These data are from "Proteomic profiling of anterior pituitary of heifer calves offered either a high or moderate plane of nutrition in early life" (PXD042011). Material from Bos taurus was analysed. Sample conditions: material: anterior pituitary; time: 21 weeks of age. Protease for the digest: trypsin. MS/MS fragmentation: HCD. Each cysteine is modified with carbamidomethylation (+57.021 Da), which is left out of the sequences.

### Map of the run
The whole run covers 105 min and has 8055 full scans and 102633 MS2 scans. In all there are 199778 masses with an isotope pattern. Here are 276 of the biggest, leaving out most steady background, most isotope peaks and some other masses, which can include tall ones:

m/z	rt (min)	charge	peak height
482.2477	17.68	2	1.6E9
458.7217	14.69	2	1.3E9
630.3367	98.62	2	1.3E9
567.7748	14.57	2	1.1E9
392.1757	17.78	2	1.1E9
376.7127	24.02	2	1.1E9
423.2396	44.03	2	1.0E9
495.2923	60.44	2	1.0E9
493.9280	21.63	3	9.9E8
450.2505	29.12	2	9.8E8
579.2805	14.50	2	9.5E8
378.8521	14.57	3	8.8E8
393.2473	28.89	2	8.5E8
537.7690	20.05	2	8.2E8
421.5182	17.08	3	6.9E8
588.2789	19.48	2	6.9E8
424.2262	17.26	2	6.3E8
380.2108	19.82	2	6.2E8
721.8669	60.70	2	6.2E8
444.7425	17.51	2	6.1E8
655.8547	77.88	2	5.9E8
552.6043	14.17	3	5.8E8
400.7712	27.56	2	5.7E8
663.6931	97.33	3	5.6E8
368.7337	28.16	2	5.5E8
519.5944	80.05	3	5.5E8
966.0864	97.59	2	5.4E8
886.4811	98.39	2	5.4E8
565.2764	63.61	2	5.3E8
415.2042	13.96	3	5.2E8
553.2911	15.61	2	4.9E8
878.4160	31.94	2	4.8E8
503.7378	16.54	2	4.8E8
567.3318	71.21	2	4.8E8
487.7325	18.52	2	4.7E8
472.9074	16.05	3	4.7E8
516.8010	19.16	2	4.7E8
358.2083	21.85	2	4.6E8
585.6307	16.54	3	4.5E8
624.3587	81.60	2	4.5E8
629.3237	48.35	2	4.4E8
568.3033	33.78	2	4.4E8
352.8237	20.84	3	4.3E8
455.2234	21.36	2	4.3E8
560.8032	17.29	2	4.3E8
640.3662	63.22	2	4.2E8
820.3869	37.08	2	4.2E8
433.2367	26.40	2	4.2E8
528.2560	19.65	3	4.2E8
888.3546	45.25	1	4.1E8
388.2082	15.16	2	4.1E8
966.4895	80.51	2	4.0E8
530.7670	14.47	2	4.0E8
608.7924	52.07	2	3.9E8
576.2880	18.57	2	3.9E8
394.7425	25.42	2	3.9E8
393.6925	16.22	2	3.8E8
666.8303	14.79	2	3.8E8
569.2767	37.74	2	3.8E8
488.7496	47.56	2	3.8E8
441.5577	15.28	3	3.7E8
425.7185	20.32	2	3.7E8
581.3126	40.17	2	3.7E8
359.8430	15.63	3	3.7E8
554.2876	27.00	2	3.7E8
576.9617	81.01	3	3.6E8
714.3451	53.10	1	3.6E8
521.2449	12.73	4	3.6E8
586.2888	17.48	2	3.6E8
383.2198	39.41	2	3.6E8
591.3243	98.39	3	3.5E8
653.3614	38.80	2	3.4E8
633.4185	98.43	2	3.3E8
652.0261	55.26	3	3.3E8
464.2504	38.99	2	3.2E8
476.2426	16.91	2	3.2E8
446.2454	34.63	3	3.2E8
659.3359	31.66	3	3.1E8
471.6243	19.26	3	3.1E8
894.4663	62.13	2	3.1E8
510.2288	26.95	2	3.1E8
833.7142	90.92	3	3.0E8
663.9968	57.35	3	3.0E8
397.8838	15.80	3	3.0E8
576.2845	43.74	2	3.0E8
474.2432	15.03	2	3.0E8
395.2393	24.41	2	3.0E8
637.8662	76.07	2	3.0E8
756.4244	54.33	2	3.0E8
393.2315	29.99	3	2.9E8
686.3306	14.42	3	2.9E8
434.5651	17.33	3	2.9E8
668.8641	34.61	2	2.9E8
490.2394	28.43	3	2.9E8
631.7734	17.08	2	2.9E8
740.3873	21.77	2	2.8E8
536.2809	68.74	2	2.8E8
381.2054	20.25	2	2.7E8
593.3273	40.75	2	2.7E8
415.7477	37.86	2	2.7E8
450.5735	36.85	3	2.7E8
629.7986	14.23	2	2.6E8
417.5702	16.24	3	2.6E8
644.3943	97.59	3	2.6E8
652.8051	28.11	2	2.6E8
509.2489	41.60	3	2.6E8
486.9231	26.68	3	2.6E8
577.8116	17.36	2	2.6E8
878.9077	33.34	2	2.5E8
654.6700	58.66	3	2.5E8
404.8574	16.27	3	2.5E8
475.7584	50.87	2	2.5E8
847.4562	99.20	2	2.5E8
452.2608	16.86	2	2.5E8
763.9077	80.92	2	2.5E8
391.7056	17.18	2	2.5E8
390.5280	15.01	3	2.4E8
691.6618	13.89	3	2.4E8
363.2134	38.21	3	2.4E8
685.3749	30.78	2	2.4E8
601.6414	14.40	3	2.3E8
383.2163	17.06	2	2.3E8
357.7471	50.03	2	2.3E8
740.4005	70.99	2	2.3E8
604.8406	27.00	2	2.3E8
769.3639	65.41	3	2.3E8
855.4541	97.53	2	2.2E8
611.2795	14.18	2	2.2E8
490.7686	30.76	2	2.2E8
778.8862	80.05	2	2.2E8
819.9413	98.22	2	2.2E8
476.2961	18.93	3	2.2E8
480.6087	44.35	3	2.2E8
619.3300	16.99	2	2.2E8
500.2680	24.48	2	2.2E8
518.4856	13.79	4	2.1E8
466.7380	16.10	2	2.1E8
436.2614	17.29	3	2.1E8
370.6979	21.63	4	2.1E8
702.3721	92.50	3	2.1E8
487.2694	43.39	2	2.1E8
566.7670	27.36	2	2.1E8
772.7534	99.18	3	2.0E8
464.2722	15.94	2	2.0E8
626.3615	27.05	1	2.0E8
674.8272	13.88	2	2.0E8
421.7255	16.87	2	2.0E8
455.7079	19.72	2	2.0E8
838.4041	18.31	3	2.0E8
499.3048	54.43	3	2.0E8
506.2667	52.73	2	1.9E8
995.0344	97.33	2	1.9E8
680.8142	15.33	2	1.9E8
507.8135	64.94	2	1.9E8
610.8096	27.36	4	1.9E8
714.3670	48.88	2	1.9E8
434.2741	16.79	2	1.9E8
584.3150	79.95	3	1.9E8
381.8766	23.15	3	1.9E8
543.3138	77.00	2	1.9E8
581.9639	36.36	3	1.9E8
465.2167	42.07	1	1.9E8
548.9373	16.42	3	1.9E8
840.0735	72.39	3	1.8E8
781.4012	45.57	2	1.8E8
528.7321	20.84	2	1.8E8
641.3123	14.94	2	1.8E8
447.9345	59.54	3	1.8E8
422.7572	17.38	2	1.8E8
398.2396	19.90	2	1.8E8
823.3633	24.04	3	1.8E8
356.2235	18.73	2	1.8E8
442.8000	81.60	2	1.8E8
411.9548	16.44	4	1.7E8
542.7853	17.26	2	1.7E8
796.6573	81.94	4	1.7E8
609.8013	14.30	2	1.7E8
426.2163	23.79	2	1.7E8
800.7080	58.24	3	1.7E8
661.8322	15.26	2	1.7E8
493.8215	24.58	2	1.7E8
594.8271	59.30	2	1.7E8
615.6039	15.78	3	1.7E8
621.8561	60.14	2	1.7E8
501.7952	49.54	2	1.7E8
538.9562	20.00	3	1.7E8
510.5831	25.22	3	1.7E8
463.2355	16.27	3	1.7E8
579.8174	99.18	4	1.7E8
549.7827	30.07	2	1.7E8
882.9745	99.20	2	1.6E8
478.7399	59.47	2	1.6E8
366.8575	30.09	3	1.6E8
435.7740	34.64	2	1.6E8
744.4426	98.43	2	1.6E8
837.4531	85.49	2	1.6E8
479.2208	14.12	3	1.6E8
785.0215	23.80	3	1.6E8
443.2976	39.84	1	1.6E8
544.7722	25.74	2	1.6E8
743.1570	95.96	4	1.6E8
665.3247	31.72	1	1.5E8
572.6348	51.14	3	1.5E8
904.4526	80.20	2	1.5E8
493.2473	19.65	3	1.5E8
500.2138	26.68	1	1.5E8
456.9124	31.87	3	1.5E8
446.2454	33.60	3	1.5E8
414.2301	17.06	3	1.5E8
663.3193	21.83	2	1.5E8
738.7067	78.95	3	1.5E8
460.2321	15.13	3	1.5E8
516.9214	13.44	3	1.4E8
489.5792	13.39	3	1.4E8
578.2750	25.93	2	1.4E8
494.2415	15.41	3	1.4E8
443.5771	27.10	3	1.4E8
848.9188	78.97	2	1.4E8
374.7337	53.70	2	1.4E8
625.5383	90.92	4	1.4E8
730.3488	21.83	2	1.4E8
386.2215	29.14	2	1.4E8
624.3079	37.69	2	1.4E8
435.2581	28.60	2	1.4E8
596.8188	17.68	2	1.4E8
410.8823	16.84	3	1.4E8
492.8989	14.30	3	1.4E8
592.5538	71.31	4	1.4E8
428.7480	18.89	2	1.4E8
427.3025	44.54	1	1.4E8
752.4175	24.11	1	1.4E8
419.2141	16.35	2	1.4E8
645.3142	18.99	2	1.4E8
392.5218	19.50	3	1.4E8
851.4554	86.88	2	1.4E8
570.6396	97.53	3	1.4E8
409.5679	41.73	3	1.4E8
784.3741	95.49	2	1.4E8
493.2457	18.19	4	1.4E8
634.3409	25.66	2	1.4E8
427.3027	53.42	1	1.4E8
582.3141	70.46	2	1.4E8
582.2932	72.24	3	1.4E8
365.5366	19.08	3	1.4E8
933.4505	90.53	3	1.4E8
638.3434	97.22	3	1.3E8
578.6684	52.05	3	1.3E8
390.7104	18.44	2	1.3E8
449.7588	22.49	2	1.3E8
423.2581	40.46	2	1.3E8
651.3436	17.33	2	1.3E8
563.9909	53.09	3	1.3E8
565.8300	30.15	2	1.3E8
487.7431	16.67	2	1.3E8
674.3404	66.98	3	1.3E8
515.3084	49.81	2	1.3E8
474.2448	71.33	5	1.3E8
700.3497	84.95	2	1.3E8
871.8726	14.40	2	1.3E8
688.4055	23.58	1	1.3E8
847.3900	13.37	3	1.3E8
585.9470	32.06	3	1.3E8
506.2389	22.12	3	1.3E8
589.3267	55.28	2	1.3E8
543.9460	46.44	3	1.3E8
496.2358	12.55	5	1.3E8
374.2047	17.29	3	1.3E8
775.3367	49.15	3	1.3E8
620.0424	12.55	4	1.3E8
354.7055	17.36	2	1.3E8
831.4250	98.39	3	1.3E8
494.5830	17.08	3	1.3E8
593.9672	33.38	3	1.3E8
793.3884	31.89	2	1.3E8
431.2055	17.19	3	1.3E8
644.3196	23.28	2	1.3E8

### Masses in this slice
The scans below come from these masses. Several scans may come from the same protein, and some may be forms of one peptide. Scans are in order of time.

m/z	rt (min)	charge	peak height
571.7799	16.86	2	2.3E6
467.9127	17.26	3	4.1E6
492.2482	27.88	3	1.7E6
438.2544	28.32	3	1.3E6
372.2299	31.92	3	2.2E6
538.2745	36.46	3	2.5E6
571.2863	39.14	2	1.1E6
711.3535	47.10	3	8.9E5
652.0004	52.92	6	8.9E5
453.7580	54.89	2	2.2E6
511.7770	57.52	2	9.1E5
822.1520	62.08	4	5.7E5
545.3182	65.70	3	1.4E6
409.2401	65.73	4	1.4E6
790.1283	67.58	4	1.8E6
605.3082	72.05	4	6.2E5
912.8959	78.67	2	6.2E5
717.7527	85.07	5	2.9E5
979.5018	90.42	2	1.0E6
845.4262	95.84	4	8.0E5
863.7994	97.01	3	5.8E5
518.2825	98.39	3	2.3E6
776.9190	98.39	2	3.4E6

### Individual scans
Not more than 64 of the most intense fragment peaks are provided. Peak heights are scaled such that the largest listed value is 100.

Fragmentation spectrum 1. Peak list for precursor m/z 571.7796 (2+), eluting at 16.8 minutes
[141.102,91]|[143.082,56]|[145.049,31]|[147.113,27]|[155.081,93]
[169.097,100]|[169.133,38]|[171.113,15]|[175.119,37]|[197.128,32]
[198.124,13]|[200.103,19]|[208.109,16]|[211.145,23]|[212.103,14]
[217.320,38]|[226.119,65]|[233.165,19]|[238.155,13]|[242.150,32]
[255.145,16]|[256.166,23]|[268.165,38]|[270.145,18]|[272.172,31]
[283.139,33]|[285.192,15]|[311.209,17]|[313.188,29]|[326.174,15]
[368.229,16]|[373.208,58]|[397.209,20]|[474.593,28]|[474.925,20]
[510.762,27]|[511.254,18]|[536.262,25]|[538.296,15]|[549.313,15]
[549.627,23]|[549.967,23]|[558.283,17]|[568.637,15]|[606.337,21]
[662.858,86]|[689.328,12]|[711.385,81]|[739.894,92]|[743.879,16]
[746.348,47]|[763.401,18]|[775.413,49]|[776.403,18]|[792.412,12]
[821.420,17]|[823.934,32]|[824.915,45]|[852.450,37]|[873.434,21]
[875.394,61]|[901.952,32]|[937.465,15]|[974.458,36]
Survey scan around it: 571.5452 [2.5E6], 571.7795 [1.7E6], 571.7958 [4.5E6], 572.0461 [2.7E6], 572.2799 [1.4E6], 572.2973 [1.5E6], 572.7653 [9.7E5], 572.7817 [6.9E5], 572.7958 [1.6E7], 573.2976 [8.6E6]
Rank 1: APVEGMGQPEK
Reliability: 99%
Not ruled out: none
Peaks accounted for:
141.102,a2
147.113,y1
169.097,b2
268.165,b3
283.139,int(GQP)
373.208,y3
397.209,b4
536.262,y10^2
558.283,y5
689.328,y6
746.348,y7
875.394,y8
974.458,y9

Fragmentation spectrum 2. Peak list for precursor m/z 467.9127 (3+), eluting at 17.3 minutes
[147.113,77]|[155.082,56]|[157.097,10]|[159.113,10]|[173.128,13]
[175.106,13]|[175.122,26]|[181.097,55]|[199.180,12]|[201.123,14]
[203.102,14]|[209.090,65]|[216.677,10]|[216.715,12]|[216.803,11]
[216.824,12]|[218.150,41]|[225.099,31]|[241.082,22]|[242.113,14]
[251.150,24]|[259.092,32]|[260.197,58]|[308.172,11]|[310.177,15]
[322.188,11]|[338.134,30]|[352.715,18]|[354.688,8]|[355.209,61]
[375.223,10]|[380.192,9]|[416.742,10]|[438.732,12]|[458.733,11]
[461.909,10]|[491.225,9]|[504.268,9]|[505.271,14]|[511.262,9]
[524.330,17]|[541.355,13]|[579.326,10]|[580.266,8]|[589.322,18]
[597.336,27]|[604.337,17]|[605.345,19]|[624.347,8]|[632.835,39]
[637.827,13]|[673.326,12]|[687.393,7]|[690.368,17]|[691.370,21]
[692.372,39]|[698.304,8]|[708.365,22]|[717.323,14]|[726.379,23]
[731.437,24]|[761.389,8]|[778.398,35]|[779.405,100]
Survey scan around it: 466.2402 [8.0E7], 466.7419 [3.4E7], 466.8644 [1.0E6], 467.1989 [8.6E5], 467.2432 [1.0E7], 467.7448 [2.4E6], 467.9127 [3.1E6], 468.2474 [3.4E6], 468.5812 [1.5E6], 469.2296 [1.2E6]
Rank 1: HSLGSSEYPLRR
Reliability: 90%
Not ruled out: none
Peaks accounted for:
175.122,y1
225.099,b2
352.715,y5^2
461.909,precursor-H2O^3
504.268,y8^2
524.330,y4-NH3
541.355,y4
589.322,y10^2
632.835,y11^2
687.393,y5-NH3
698.304,b7

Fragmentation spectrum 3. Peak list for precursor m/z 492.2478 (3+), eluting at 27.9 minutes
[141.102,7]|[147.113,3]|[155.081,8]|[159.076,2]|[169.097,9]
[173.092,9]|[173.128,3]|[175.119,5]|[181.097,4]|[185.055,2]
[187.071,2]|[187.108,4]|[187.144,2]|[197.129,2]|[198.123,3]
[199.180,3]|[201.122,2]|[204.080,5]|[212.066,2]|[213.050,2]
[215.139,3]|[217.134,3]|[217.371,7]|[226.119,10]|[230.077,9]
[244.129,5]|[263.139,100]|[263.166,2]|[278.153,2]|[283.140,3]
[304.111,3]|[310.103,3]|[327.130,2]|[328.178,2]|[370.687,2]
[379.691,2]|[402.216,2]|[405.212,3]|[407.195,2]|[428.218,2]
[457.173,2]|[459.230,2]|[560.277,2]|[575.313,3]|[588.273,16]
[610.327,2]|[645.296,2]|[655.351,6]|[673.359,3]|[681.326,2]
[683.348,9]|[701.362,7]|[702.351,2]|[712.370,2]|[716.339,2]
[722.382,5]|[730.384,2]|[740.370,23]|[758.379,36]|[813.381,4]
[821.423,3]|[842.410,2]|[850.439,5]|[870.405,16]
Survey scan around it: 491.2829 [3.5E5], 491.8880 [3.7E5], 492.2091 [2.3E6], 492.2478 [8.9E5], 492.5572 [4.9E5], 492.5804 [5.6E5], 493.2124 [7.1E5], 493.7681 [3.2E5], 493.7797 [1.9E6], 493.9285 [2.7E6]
Rank 1: ISADTHQFAVTER
Reliability: 90%
Not ruled out: none
Peaks accounted for:
173.128,a2
175.119,y1
201.122,b2
244.129,y4-NH3^2
405.212,y3
575.313,y5
681.326,y12^2
722.382,y6
850.439,y7

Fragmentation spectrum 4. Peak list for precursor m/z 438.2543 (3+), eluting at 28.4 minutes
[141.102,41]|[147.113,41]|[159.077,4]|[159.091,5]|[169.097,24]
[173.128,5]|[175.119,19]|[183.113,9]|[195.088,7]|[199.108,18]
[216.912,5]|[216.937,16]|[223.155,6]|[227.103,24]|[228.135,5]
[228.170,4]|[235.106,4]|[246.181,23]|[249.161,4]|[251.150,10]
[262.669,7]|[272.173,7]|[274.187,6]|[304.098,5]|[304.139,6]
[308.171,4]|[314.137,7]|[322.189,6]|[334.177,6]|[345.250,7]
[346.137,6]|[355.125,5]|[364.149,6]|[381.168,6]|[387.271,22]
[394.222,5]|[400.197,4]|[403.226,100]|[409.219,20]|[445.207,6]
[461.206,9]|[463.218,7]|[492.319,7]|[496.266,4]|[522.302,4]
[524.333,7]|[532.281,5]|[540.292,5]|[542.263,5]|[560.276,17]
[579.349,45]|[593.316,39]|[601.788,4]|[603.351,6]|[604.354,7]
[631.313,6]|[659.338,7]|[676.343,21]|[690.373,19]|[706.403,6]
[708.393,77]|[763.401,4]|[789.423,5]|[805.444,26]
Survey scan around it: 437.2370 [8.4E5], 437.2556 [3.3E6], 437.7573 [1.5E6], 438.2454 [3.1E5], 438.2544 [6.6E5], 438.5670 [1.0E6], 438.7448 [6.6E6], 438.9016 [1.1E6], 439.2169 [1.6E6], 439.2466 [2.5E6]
Rank 1: YLRQDLHLVR
Reliability: 90%
Not ruled out: none
Peaks accounted for:
175.119,y1
249.161,a2
262.669,y4^2
274.187,y2
387.271,y3
524.333,y4
676.343,b5
789.423,b6

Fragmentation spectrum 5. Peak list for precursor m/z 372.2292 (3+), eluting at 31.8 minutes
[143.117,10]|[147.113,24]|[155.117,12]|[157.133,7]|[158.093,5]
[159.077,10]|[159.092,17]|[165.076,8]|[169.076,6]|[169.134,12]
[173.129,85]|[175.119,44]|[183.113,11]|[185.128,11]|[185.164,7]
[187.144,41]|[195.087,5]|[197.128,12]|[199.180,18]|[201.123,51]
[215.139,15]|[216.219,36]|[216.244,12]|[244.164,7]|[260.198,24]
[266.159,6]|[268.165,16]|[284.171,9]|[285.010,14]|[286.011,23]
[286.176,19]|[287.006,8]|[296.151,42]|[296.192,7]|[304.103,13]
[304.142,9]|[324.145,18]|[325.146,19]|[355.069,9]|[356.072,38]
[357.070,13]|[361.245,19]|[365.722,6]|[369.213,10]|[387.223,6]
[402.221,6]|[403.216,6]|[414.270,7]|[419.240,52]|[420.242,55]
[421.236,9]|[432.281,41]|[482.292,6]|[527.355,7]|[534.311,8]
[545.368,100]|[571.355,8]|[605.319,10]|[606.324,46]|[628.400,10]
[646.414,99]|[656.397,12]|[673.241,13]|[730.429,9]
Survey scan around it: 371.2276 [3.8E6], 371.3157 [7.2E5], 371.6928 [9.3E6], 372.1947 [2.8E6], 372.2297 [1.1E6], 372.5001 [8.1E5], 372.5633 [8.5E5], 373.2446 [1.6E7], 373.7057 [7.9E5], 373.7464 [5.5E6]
Rank 1: SALLPVLHHK
Reliability: 90%
Not ruled out: none
Peaks accounted for:
147.113,y1
159.077,b2
244.164,a3
266.159,y2-H2O
284.171,y2
365.722,y6^2
403.216,y3-H2O
421.236,y3
482.292,b5
534.311,y4
730.429,y6

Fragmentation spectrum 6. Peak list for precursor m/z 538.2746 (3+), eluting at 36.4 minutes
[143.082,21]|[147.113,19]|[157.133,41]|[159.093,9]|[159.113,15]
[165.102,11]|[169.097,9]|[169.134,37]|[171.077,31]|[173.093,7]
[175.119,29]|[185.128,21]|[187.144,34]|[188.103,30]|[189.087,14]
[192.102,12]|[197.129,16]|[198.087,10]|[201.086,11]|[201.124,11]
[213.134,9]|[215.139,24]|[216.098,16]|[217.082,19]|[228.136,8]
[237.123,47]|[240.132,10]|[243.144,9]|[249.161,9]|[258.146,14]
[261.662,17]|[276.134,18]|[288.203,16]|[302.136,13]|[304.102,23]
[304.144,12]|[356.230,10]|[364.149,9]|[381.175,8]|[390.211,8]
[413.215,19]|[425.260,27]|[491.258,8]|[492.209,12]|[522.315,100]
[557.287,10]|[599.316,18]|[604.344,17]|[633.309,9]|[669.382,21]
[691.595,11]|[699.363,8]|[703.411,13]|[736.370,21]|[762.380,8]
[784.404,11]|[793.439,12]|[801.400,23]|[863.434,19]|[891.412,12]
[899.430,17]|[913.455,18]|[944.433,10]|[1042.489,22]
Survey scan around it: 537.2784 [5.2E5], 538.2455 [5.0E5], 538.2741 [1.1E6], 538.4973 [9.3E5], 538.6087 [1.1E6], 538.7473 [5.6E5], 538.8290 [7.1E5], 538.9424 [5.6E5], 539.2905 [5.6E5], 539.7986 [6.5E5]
Rank 1: NTGGKIEEDFPHIR
Reliability: 99%
Not ruled out: none
Peaks accounted for:
175.119,y1
188.103,a2
198.087,b2-H2O
213.134,y3^2
216.098,b2
243.144,int(GGK)
261.662,y4^2
288.203,y2
356.230,int(GGKI)
425.260,y3
522.315,y4
669.382,y5
699.363,y12^2
784.404,y6
913.455,y7
944.433,b9
1042.489,y8

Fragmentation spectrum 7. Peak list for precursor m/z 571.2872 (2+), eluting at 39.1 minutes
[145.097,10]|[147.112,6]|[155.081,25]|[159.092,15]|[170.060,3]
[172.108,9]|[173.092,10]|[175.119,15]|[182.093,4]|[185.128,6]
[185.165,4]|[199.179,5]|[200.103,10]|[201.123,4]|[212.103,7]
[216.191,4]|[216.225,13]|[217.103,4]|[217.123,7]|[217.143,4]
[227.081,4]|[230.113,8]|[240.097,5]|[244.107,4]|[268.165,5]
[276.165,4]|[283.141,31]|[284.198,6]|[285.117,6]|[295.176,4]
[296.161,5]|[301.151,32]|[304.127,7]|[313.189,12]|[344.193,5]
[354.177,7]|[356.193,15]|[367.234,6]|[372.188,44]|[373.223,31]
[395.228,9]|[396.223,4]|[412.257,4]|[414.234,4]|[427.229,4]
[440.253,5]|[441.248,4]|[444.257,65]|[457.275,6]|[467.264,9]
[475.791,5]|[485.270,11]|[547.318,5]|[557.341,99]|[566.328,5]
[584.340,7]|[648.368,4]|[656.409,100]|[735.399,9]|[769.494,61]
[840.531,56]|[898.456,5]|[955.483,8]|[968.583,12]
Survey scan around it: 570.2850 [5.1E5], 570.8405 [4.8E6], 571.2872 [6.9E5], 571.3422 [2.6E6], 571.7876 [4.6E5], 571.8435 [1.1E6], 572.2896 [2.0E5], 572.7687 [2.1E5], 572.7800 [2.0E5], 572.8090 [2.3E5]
Rank 1: WGYSTSAITR
Reliability: 90%
Not ruled out: none
Peaks accounted for:
159.092,immonium W
175.119,y1
244.107,b2
276.165,y2
547.318,y5
648.368,y6
735.399,y7
898.456,y8
955.483,y9
Probably mixed in: ATQALVLAPTR/2 at m/z 570.84, with b2 173.092, b3 301.151, b4 372.188, y4 444.257, b5 485.270, y5 557.341, b6 584.340, y6 656.409, y7 769.494, y8 840.531, y9 968.583

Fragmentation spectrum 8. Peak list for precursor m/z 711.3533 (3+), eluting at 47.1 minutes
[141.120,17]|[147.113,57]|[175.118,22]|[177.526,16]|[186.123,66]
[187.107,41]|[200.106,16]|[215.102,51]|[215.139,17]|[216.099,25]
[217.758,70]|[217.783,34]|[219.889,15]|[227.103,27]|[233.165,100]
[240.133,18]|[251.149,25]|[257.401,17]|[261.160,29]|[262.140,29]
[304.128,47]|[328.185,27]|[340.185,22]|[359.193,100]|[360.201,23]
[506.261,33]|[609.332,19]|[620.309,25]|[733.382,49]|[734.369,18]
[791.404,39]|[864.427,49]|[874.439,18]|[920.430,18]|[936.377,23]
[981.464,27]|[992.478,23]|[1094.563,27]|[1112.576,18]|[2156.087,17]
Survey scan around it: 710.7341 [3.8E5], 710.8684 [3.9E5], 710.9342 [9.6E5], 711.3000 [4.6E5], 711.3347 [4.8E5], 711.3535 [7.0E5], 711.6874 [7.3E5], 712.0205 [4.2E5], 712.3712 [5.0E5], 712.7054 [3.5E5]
Rank 1: GKPELQNSASQQMLNFPDK
Reliability: 99%
Not ruled out: none
Peaks accounted for:
147.113,y1
186.123,b2
262.140,y2
340.185,int(PEL)
359.193,y3
506.261,y4
620.309,y5
733.382,y6
864.427,y7
992.478,y8

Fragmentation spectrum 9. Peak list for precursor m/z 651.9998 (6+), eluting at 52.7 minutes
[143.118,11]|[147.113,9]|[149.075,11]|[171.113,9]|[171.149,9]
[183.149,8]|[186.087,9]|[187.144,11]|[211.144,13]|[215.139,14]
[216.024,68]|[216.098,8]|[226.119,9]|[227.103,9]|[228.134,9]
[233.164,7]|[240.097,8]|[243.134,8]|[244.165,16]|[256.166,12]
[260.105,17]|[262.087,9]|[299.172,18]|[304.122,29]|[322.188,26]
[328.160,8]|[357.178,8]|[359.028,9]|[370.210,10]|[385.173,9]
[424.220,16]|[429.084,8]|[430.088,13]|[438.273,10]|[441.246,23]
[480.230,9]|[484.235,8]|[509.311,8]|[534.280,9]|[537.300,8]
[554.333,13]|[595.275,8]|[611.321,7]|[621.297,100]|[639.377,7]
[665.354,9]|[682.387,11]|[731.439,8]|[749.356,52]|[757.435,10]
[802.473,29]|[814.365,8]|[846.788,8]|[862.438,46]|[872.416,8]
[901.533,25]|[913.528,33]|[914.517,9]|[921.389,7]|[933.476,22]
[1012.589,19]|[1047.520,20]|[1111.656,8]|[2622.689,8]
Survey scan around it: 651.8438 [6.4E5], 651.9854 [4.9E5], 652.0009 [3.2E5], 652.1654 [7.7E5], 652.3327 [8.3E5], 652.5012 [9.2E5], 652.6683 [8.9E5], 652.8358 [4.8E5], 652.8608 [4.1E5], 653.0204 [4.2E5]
Rank 1: MQQENMKPQEQLTLEPYERDHAVVVGVYRPPPK
Reliability: 90%
Not ruled out: none
Peaks accounted for:
147.113,y1
171.113,y3^2
244.165,y2
260.105,b2
438.273,y4
757.435,y6
913.528,y8
1012.589,y9
1111.656,y10

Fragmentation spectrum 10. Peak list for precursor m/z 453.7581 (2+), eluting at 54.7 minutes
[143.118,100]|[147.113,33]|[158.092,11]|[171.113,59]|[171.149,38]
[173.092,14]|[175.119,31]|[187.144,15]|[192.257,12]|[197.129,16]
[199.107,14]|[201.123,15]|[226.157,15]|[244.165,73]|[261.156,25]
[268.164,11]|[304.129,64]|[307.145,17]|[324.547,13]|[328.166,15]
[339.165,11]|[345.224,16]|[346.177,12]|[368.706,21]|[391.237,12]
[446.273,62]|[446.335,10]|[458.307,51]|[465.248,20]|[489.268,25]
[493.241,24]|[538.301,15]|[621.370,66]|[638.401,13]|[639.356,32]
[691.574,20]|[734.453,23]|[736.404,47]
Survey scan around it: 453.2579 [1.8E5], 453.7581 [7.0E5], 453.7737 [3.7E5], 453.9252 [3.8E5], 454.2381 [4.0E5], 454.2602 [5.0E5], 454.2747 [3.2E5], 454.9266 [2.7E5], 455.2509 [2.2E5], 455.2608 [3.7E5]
Rank 1: AVPTFFPK
Reliability: 99%
Not ruled out: none
Peaks accounted for:
143.118,a2
147.113,y1
171.113,b2
226.157,y2-H2O
244.165,y2
268.164,b3
328.166,int(PTF-H2O)
346.177,int(PTF)
368.706,y6^2
391.237,y3
493.241,int(PTFF)
538.301,y4
639.356,y5
736.404,y6

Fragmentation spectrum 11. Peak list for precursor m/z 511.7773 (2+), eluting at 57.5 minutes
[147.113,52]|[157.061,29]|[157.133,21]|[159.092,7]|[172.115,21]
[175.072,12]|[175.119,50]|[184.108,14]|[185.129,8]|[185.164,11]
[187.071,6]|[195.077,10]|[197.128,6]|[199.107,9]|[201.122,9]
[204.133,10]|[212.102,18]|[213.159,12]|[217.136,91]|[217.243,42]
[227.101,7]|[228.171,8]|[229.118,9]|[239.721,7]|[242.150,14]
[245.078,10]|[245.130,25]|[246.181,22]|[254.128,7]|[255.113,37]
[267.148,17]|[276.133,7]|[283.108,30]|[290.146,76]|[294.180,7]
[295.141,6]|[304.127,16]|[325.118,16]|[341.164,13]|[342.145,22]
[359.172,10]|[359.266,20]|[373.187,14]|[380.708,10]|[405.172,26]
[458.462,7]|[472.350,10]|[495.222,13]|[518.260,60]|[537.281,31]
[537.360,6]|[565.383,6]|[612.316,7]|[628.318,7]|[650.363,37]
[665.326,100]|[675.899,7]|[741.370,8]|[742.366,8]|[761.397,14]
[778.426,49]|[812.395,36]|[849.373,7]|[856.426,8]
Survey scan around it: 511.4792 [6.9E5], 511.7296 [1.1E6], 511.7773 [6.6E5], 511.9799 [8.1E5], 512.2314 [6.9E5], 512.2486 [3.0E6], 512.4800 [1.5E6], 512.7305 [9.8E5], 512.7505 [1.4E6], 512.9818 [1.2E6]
Rank 1: MLQLFQSR
Reliability: 95%
Not ruled out: none
Peaks accounted for:
175.119,y1
217.136,a2
245.130,b2
373.187,b3
380.708,y6-H2O^2
537.281,y4
650.363,y5
761.397,b6
778.426,y6
Probably mixed in: NPFFLDDR/2 at m/z 512.25, with b2 212.102, y2 290.146, b3 359.172, y3 405.172, y4 518.260, y5 665.326, y6 812.395, b7 849.373

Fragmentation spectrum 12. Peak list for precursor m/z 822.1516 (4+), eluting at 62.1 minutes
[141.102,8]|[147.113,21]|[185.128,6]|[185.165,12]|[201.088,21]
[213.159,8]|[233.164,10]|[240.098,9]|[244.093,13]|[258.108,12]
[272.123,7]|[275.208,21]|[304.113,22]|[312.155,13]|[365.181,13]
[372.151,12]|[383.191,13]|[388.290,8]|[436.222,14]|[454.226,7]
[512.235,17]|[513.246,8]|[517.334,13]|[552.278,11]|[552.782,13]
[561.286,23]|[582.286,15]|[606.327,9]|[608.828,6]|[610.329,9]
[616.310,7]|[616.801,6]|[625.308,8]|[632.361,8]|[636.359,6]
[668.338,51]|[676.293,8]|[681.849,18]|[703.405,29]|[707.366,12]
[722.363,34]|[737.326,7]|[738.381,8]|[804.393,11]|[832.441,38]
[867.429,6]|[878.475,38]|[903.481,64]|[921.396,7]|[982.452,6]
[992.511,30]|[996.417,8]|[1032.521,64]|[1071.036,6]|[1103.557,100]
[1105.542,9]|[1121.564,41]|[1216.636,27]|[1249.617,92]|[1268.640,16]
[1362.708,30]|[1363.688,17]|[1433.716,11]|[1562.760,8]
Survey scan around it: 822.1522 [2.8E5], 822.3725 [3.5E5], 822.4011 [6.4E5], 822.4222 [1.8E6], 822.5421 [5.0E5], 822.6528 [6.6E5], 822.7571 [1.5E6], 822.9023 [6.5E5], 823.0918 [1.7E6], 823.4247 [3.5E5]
Rank 1: KGDVVHCWYTGTLQDGTVFDTNIQTSSKK
Reliability: 90%
Not ruled out: none
Peaks accounted for:
147.113,y1
272.123,int(GDV)
275.208,y2
383.191,b4-NH3
552.278,y10-H2O^2
552.782,y10-NH3^2
561.286,y10^2
982.452,b8
1071.036,y20^2
1103.557,y10-H2O
1121.564,y10
1268.640,y11

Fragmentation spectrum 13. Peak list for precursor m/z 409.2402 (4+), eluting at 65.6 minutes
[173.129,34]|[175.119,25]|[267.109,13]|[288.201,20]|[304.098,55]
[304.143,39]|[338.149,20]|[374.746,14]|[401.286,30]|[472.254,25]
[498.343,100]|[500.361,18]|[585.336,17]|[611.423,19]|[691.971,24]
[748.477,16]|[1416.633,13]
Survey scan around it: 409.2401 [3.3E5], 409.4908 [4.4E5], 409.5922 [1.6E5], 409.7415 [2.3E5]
Rank 1: SLRDLTAEHLPLLR
Reliability: 99%
Not ruled out: none
Peaks accounted for:
173.129,a2
175.119,y1
267.109,int(EH)
288.201,y2
338.149,int(AEH)
374.746,y6^2
401.286,y3
472.254,b4
498.343,y4
585.336,b5
611.423,y5
748.477,y6

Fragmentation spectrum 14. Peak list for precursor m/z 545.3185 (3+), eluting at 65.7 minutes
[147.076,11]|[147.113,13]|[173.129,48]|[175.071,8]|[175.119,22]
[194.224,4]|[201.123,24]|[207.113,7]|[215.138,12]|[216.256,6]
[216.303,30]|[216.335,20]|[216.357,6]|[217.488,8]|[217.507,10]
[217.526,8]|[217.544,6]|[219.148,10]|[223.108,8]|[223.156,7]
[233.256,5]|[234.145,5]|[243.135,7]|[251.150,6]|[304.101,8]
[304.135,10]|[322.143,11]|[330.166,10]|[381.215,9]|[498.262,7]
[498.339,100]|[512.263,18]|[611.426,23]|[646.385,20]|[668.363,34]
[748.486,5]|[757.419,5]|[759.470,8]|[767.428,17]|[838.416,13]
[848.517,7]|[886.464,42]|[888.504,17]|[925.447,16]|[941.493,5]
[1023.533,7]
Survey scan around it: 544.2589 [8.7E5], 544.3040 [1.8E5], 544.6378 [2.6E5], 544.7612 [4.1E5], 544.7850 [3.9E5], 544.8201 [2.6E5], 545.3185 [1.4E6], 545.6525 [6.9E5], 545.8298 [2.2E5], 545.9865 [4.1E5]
The same neutral mass as scan 13, in a different charge state and at about the same time. Recurring here: that scan's y1, y4, y5 and y6.
Rank 1: SLRDLTAEHLPLLR
Reliability: 90%
Not ruled out: none
Peaks accounted for:
173.129,a2
175.119,y1
201.123,b2
215.138,int(LT)
223.156,int(HL-CO)
251.150,int(HL)
330.166,int(DLT)
498.339,y4
512.263,b9^2
611.426,y5
668.363,b6-H2O
748.486,y6
757.419,b7
886.464,b8
1023.533,b9

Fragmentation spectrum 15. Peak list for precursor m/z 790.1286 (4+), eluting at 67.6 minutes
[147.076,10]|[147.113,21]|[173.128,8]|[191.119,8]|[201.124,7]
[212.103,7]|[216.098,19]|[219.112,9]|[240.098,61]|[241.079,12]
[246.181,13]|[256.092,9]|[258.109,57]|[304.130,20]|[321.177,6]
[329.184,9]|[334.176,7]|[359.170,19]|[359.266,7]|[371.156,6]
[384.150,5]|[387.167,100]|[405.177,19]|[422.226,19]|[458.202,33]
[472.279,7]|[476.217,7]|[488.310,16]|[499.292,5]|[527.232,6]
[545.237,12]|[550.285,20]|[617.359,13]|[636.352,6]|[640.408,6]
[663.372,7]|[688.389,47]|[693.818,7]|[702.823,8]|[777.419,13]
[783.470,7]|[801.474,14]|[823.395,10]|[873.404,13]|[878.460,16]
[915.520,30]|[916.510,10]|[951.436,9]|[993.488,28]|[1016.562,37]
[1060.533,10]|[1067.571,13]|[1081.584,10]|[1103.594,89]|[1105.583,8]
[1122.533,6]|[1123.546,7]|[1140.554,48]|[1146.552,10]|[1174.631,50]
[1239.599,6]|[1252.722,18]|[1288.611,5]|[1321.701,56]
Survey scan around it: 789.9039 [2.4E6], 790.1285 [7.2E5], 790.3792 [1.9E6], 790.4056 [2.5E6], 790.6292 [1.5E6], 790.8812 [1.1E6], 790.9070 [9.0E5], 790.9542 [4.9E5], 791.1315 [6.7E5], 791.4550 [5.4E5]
Relative to scan 12, this peptide measures about 128.09 Da lighter. Shared peaks include that scan's y1. Moved by the same mass: scan 12's y10 to 993.488 (y9 here), y11 to 1140.554 (y10 here).
Rank 1: KGDVVHCWYTGTLQDGTVFDTNIQTSSK
Reliability: 99%
Not ruled out: none
Peaks accounted for:
147.113,y1
321.177,y3
329.184,int(TNI)
422.226,y4
499.292,b5
550.285,y5
636.352,b6
663.372,y6
693.818,b12-H2O^2
702.823,b12^2
777.419,y7
823.395,b14^2
878.460,y8
951.436,b17-NH3^2
993.488,y9
1122.533,y10-H2O
1123.546,y10-H2O M+1
1140.554,y10

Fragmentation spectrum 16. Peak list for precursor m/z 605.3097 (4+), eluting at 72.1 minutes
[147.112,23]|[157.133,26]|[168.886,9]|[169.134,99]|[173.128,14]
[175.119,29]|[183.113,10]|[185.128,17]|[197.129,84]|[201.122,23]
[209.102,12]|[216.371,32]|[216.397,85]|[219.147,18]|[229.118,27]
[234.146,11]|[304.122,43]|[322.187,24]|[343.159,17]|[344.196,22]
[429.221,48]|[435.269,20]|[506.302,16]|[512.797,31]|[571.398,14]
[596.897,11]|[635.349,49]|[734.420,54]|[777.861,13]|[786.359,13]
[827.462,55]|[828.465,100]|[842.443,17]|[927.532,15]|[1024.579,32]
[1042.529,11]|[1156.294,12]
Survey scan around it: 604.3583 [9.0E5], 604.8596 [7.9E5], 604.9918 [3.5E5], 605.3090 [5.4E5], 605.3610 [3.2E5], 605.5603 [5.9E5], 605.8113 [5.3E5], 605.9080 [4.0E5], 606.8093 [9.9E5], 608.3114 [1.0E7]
Rank 1: AHLLAEVIDNLEQDPEHYRR
Reliability: 90%
Not ruled out: none
Peaks accounted for:
175.119,y1
209.102,b2
322.187,b3
343.159,int(IDN)
429.221,y6^2
435.269,b4
506.302,b5
635.349,b6
734.420,b7
777.861,y12-NH3^2
786.359,y12^2

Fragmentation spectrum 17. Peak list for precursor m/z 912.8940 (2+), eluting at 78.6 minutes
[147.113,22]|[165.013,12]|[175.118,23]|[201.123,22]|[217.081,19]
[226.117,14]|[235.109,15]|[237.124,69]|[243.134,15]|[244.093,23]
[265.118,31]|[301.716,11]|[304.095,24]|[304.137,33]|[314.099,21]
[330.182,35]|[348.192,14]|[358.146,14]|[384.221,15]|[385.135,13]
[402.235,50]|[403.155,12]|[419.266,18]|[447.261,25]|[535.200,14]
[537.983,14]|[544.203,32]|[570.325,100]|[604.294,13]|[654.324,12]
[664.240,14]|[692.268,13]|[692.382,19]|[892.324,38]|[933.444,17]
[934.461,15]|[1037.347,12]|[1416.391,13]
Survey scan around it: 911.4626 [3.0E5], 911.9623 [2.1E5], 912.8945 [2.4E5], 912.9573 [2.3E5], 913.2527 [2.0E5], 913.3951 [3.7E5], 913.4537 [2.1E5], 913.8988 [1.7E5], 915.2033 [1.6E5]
Rank 1: LSFVLEDEPMEADSEN
Reliability: 90%
Not ruled out: none
Peaks accounted for:
201.123,b2
244.093,y2-H2O
330.182,b3-H2O
348.192,b3
358.146,int(EPM)
419.266,a4
447.261,b4
535.200,y5
544.203,int(PMEAD)
664.240,y6
892.324,y8

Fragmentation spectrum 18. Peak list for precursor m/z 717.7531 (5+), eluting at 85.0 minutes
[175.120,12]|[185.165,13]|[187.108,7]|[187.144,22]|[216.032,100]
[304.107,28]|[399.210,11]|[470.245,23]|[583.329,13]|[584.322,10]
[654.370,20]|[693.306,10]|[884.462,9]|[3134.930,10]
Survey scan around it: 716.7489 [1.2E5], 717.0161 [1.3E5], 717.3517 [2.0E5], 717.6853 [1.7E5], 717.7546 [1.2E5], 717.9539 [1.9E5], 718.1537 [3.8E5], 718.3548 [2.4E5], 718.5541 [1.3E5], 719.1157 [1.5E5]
Rank 1: AATICASSHQFLSTHYDLHNLYGLTEALASHR
Reliability: 60%
Not ruled out: none
Peaks accounted for:
175.120,y1
399.210,y3
470.245,y4
583.329,y5
654.370,y6
884.462,y8

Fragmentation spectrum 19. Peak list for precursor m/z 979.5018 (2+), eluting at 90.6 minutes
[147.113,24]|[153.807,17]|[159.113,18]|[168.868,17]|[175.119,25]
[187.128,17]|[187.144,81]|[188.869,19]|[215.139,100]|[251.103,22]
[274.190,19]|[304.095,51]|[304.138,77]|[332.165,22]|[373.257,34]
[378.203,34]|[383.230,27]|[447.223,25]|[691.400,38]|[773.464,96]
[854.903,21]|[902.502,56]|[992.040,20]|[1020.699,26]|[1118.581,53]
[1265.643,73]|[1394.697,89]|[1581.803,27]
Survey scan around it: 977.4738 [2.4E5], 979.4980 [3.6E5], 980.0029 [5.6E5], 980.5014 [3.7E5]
Rank 1: TLYSVEFSEEPFGVVVR
Reliability: 99%
Not ruled out: none
Peaks accounted for:
175.119,y1
187.144,a2
215.139,b2
251.103,int(YS)
274.190,y2
373.257,y3
378.203,b3
447.223,b4-H2O
773.464,y7
902.502,y8
1118.581,y10
1265.643,y11
1394.697,y12

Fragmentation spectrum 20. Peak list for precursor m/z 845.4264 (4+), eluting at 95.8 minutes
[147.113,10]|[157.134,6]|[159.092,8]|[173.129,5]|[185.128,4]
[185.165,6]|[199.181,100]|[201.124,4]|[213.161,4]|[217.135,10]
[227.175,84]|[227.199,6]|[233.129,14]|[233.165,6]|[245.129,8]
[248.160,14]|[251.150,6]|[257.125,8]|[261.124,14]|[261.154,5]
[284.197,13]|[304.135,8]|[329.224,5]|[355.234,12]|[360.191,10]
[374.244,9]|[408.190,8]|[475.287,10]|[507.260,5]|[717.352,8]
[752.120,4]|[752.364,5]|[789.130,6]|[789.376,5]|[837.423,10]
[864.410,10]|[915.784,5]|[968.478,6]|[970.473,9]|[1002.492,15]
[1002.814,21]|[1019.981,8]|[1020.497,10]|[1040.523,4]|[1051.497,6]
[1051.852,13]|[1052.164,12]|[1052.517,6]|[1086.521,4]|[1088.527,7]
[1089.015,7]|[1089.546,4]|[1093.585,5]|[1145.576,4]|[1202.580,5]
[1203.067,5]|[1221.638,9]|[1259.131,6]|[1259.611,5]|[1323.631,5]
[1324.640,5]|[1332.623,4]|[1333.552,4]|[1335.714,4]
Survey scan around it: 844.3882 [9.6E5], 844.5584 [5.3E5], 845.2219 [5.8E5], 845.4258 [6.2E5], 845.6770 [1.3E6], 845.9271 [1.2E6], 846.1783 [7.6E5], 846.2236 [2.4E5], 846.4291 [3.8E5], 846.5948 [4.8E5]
Rank 1: LIFPYVELDLHSYDLGIENRDATNDQVTK
Reliability: 90%
Not ruled out: none
Peaks accounted for:
147.113,y1
173.129,int(VT-CO)
199.181,a2
201.124,int(VT)
217.135,int(FP-CO)
227.175,b2
233.129,int(PY-CO)
245.129,int(FP)
248.160,y2
251.150,int(LH)
261.124,int(PY)
329.224,y3-H2O
360.191,int(PYV)
374.244,b3
408.190,int(FPY)
475.287,y4
507.260,int(FPYV)
752.120,y26^4
752.364,y13^2
837.423,y15^2
915.784,y24^3
1002.492,y26^3
1019.981,y18^2
1051.497,y27^3
1088.527,y19^2
1202.580,y21^2
1259.131,y22^2
1323.631,y23^2
Probably mixed in: ALVALGAVDTALYAVGGK/2 at m/z 844.98, with b2 185.128, y3 261.154, b3 284.197, b4 355.234, y11 1093.585

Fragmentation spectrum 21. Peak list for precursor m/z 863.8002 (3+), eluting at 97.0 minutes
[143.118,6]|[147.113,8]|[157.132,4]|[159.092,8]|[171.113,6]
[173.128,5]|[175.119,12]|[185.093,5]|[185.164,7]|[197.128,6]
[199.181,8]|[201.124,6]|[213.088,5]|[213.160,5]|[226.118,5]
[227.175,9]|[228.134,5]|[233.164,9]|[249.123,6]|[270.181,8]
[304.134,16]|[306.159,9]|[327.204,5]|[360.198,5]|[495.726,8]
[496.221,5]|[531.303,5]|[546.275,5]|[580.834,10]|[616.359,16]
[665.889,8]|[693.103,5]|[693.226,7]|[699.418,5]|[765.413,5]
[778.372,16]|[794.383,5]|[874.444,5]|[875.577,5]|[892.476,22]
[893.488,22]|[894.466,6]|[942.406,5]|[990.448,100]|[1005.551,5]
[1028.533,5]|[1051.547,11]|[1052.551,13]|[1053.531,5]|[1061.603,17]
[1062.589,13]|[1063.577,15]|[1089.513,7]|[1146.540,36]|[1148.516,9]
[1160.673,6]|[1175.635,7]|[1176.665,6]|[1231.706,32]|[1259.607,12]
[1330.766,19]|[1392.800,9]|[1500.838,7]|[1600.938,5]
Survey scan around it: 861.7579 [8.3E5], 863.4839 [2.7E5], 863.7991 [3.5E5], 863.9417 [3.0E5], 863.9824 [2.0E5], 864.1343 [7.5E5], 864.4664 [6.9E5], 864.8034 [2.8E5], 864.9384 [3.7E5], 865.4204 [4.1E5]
Rank 1: LLLAHPSITDVAVIGVPDMTWGQR
Reliability: 99%
Not ruled out: none
Peaks accounted for:
143.118,int(VA-CO)
159.092,immonium W
171.113,int(VA)
173.128,int(SI-CO)
175.119,y1
185.093,int(PS)
185.164,int(VI-CO)
197.128,int(VP)
199.181,a2
201.124,int(SI)
213.088,int(PD)
213.160,int(VI)
227.175,b2
270.181,int(VAV)
360.198,y3
495.726,y8^2
531.303,b10^2
546.275,y4
580.834,b11^2
616.359,b12^2
665.889,b13^2
778.372,y6
990.448,y8
1061.603,b10
1089.513,y9
1146.540,y10
1160.673,b11
1231.706,b12
1259.607,y11
1330.766,b13

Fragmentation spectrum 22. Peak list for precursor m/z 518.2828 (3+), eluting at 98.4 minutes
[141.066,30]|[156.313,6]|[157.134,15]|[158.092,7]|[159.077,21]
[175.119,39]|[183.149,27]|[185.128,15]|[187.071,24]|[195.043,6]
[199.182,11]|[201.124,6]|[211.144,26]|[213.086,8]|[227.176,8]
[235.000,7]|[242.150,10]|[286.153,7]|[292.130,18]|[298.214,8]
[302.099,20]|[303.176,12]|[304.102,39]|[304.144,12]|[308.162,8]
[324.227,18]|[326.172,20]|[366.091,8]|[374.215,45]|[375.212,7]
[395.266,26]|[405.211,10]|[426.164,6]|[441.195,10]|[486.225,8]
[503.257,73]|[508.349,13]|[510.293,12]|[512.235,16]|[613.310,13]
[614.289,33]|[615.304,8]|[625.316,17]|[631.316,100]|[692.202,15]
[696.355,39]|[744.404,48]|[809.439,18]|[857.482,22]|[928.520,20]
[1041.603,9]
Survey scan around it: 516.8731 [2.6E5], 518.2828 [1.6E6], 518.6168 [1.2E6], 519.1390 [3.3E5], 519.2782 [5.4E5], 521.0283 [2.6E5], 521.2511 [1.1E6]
Rank 1: ADDPLLALLQEAQR
Reliability: 99%
Not ruled out: none
Peaks accounted for:
157.134,int(LA-CO)
158.092,y1-NH3
159.077,a2
175.119,y1
183.149,int(PL-CO)
185.128,int(LA)
187.071,b2
199.182,int(LL-CO)
211.144,int(PL)
213.086,int(DP)
227.176,int(LL)
242.150,int(LQ)
286.153,y2-NH3
298.214,int(LLA)
302.099,b3
303.176,y2
324.227,int(PLL)
326.172,int(DPL)
374.215,y3
395.266,int(PLLA)
441.195,int(DDPL)
486.225,y4-NH3
503.257,y4
508.349,int(PLLAL)
512.235,b5
613.310,y5-H2O
614.289,y5-NH3
625.316,b6
631.316,y5
696.355,b7
744.404,y6
809.439,b8
857.482,y7
928.520,y8
1041.603,y9

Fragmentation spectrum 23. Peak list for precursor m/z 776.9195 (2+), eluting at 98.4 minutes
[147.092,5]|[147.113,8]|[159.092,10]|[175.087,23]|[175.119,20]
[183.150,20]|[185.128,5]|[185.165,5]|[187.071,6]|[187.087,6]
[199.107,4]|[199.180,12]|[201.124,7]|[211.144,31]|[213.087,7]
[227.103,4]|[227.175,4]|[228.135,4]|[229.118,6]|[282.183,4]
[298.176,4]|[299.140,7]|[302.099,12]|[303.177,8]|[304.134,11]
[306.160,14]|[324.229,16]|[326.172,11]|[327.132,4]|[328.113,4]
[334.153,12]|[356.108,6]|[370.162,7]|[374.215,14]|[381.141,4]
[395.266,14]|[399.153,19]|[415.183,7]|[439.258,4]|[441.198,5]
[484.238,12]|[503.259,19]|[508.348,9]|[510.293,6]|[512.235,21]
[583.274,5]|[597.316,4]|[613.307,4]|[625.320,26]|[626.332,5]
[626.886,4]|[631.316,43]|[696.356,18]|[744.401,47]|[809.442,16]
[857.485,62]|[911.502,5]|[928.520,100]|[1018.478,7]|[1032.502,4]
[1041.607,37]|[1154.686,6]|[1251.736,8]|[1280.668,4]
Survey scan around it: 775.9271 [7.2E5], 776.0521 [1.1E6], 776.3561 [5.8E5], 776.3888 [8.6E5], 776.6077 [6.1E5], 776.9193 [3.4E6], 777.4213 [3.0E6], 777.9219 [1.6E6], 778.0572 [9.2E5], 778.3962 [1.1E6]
The same neutral mass as scan 22, at another charge and at about the same time. Recurring here: that scan's y2, y3, y4, y5, y6, y7, y8 and y9.
Rank 1: ADDPLLALLQEAQR
Reliability: 99%
Not ruled out: none
Peaks accounted for:
175.119,y1
183.150,int(PL-CO)
185.128,int(LA)
187.071,b2
199.180,int(LL-CO)
211.144,int(PL)
213.087,int(DP)
227.175,int(LL)
302.099,b3
303.177,y2
324.229,int(PLL)
326.172,int(DPL)
328.113,int(DDP)
374.215,y3
381.141,b4-H2O
395.266,int(PLLA)
399.153,b4
439.258,int(DPLL)
441.198,int(DDPL)
484.238,a5
503.259,y4
508.348,int(PLLAL)
512.235,b5
613.307,y5-H2O
625.320,b6
631.316,y5
696.356,b7
744.401,y6
809.442,b8
857.485,y7
911.502,y8-NH3
928.520,y8
1041.607,y9
1154.686,y10
1251.736,y11

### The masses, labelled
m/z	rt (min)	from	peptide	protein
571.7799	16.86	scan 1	APVEGMGQPEK	SPRYD4
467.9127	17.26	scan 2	HSLGSSEYPLRR	GALK1
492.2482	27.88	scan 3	ISADTHQFAVTER	ERGIC2
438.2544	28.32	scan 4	YLRQDLHLVR	DCPS
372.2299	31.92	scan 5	SALLPVLHHK	PDS5B
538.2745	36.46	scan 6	NTGGKIEEDFPHIR	PDS5B
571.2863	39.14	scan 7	WGYSTSAITR	GAA
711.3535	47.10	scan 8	GKPELQNSASQQMLNFPDK	SMARCC2
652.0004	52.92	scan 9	MQQENMKPQEQLTLEPYERDHAVVVGVYRPPPK	FBL
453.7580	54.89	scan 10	AVPTFFPK	GAA
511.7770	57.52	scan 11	MLQLFQSR	ERGIC2
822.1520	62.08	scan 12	KGDVVHCWYTGTLQDGTVFDTNIQTSSKK	FKBP3
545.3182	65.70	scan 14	SLRDLTAEHLPLLR	DCPS
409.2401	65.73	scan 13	SLRDLTAEHLPLLR	DCPS
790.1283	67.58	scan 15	KGDVVHCWYTGTLQDGTVFDTNIQTSSK	FKBP3
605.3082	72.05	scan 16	AHLLAEVIDNLEQDPEHYRR	a variant or close relative of DCPS
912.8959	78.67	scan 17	LSFVLEDEPMEADSEN	ERLIN2
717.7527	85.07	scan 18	AATICASSHQFLSTHYDLHNLYGLTEALASHR (uncertain)	GAA, if the peptide is right
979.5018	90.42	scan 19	TLYSVEFSEEPFGVVVR	GAA
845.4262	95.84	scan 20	LIFPYVELDLHSYDLGIENRDATNDQVTK	IDH1
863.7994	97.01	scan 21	LLLAHPSITDVAVIGVPDMTWGQR	ACSF3
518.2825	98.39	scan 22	ADDPLLALLQEAQR	DCPS
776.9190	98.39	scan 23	ADDPLLALLQEAQR	DCPS

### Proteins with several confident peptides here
- Scans 3 and 11: 2 peptides of Endoplasmic reticulum-Golgi intermediate compartment protein (ERGIC2, Q0IIJ1). These scans cover residues 126-133 and 263-275 of its 377 residues.
- Scans 4, 13, 14, 16, 22 and 23: 4 peptides of m7GpppX diphosphatase (DCPS, Q8MJJ7) or of its close relatives.
- Scans 5 and 6: 2 peptides of PDS5 cohesin associated factor B (PDS5B, F1N7G8). These scans cover residues 694-717 of its 1449 residues.
- Scans 7, 10 and 19: 3 peptides of Lysosomal alpha-glucosidase (GAA, Q9MYM4). These scans cover residues 142-149, 194-210 and 363-372 of its 937 residues. Scan 18 may belong here too.
- Scans 12 and 15: 2 peptides of Peptidyl-prolyl cis-trans isomerase FKBP3 (FKBP3, P26884). These scans cover residues 127-155 of its 224 residues.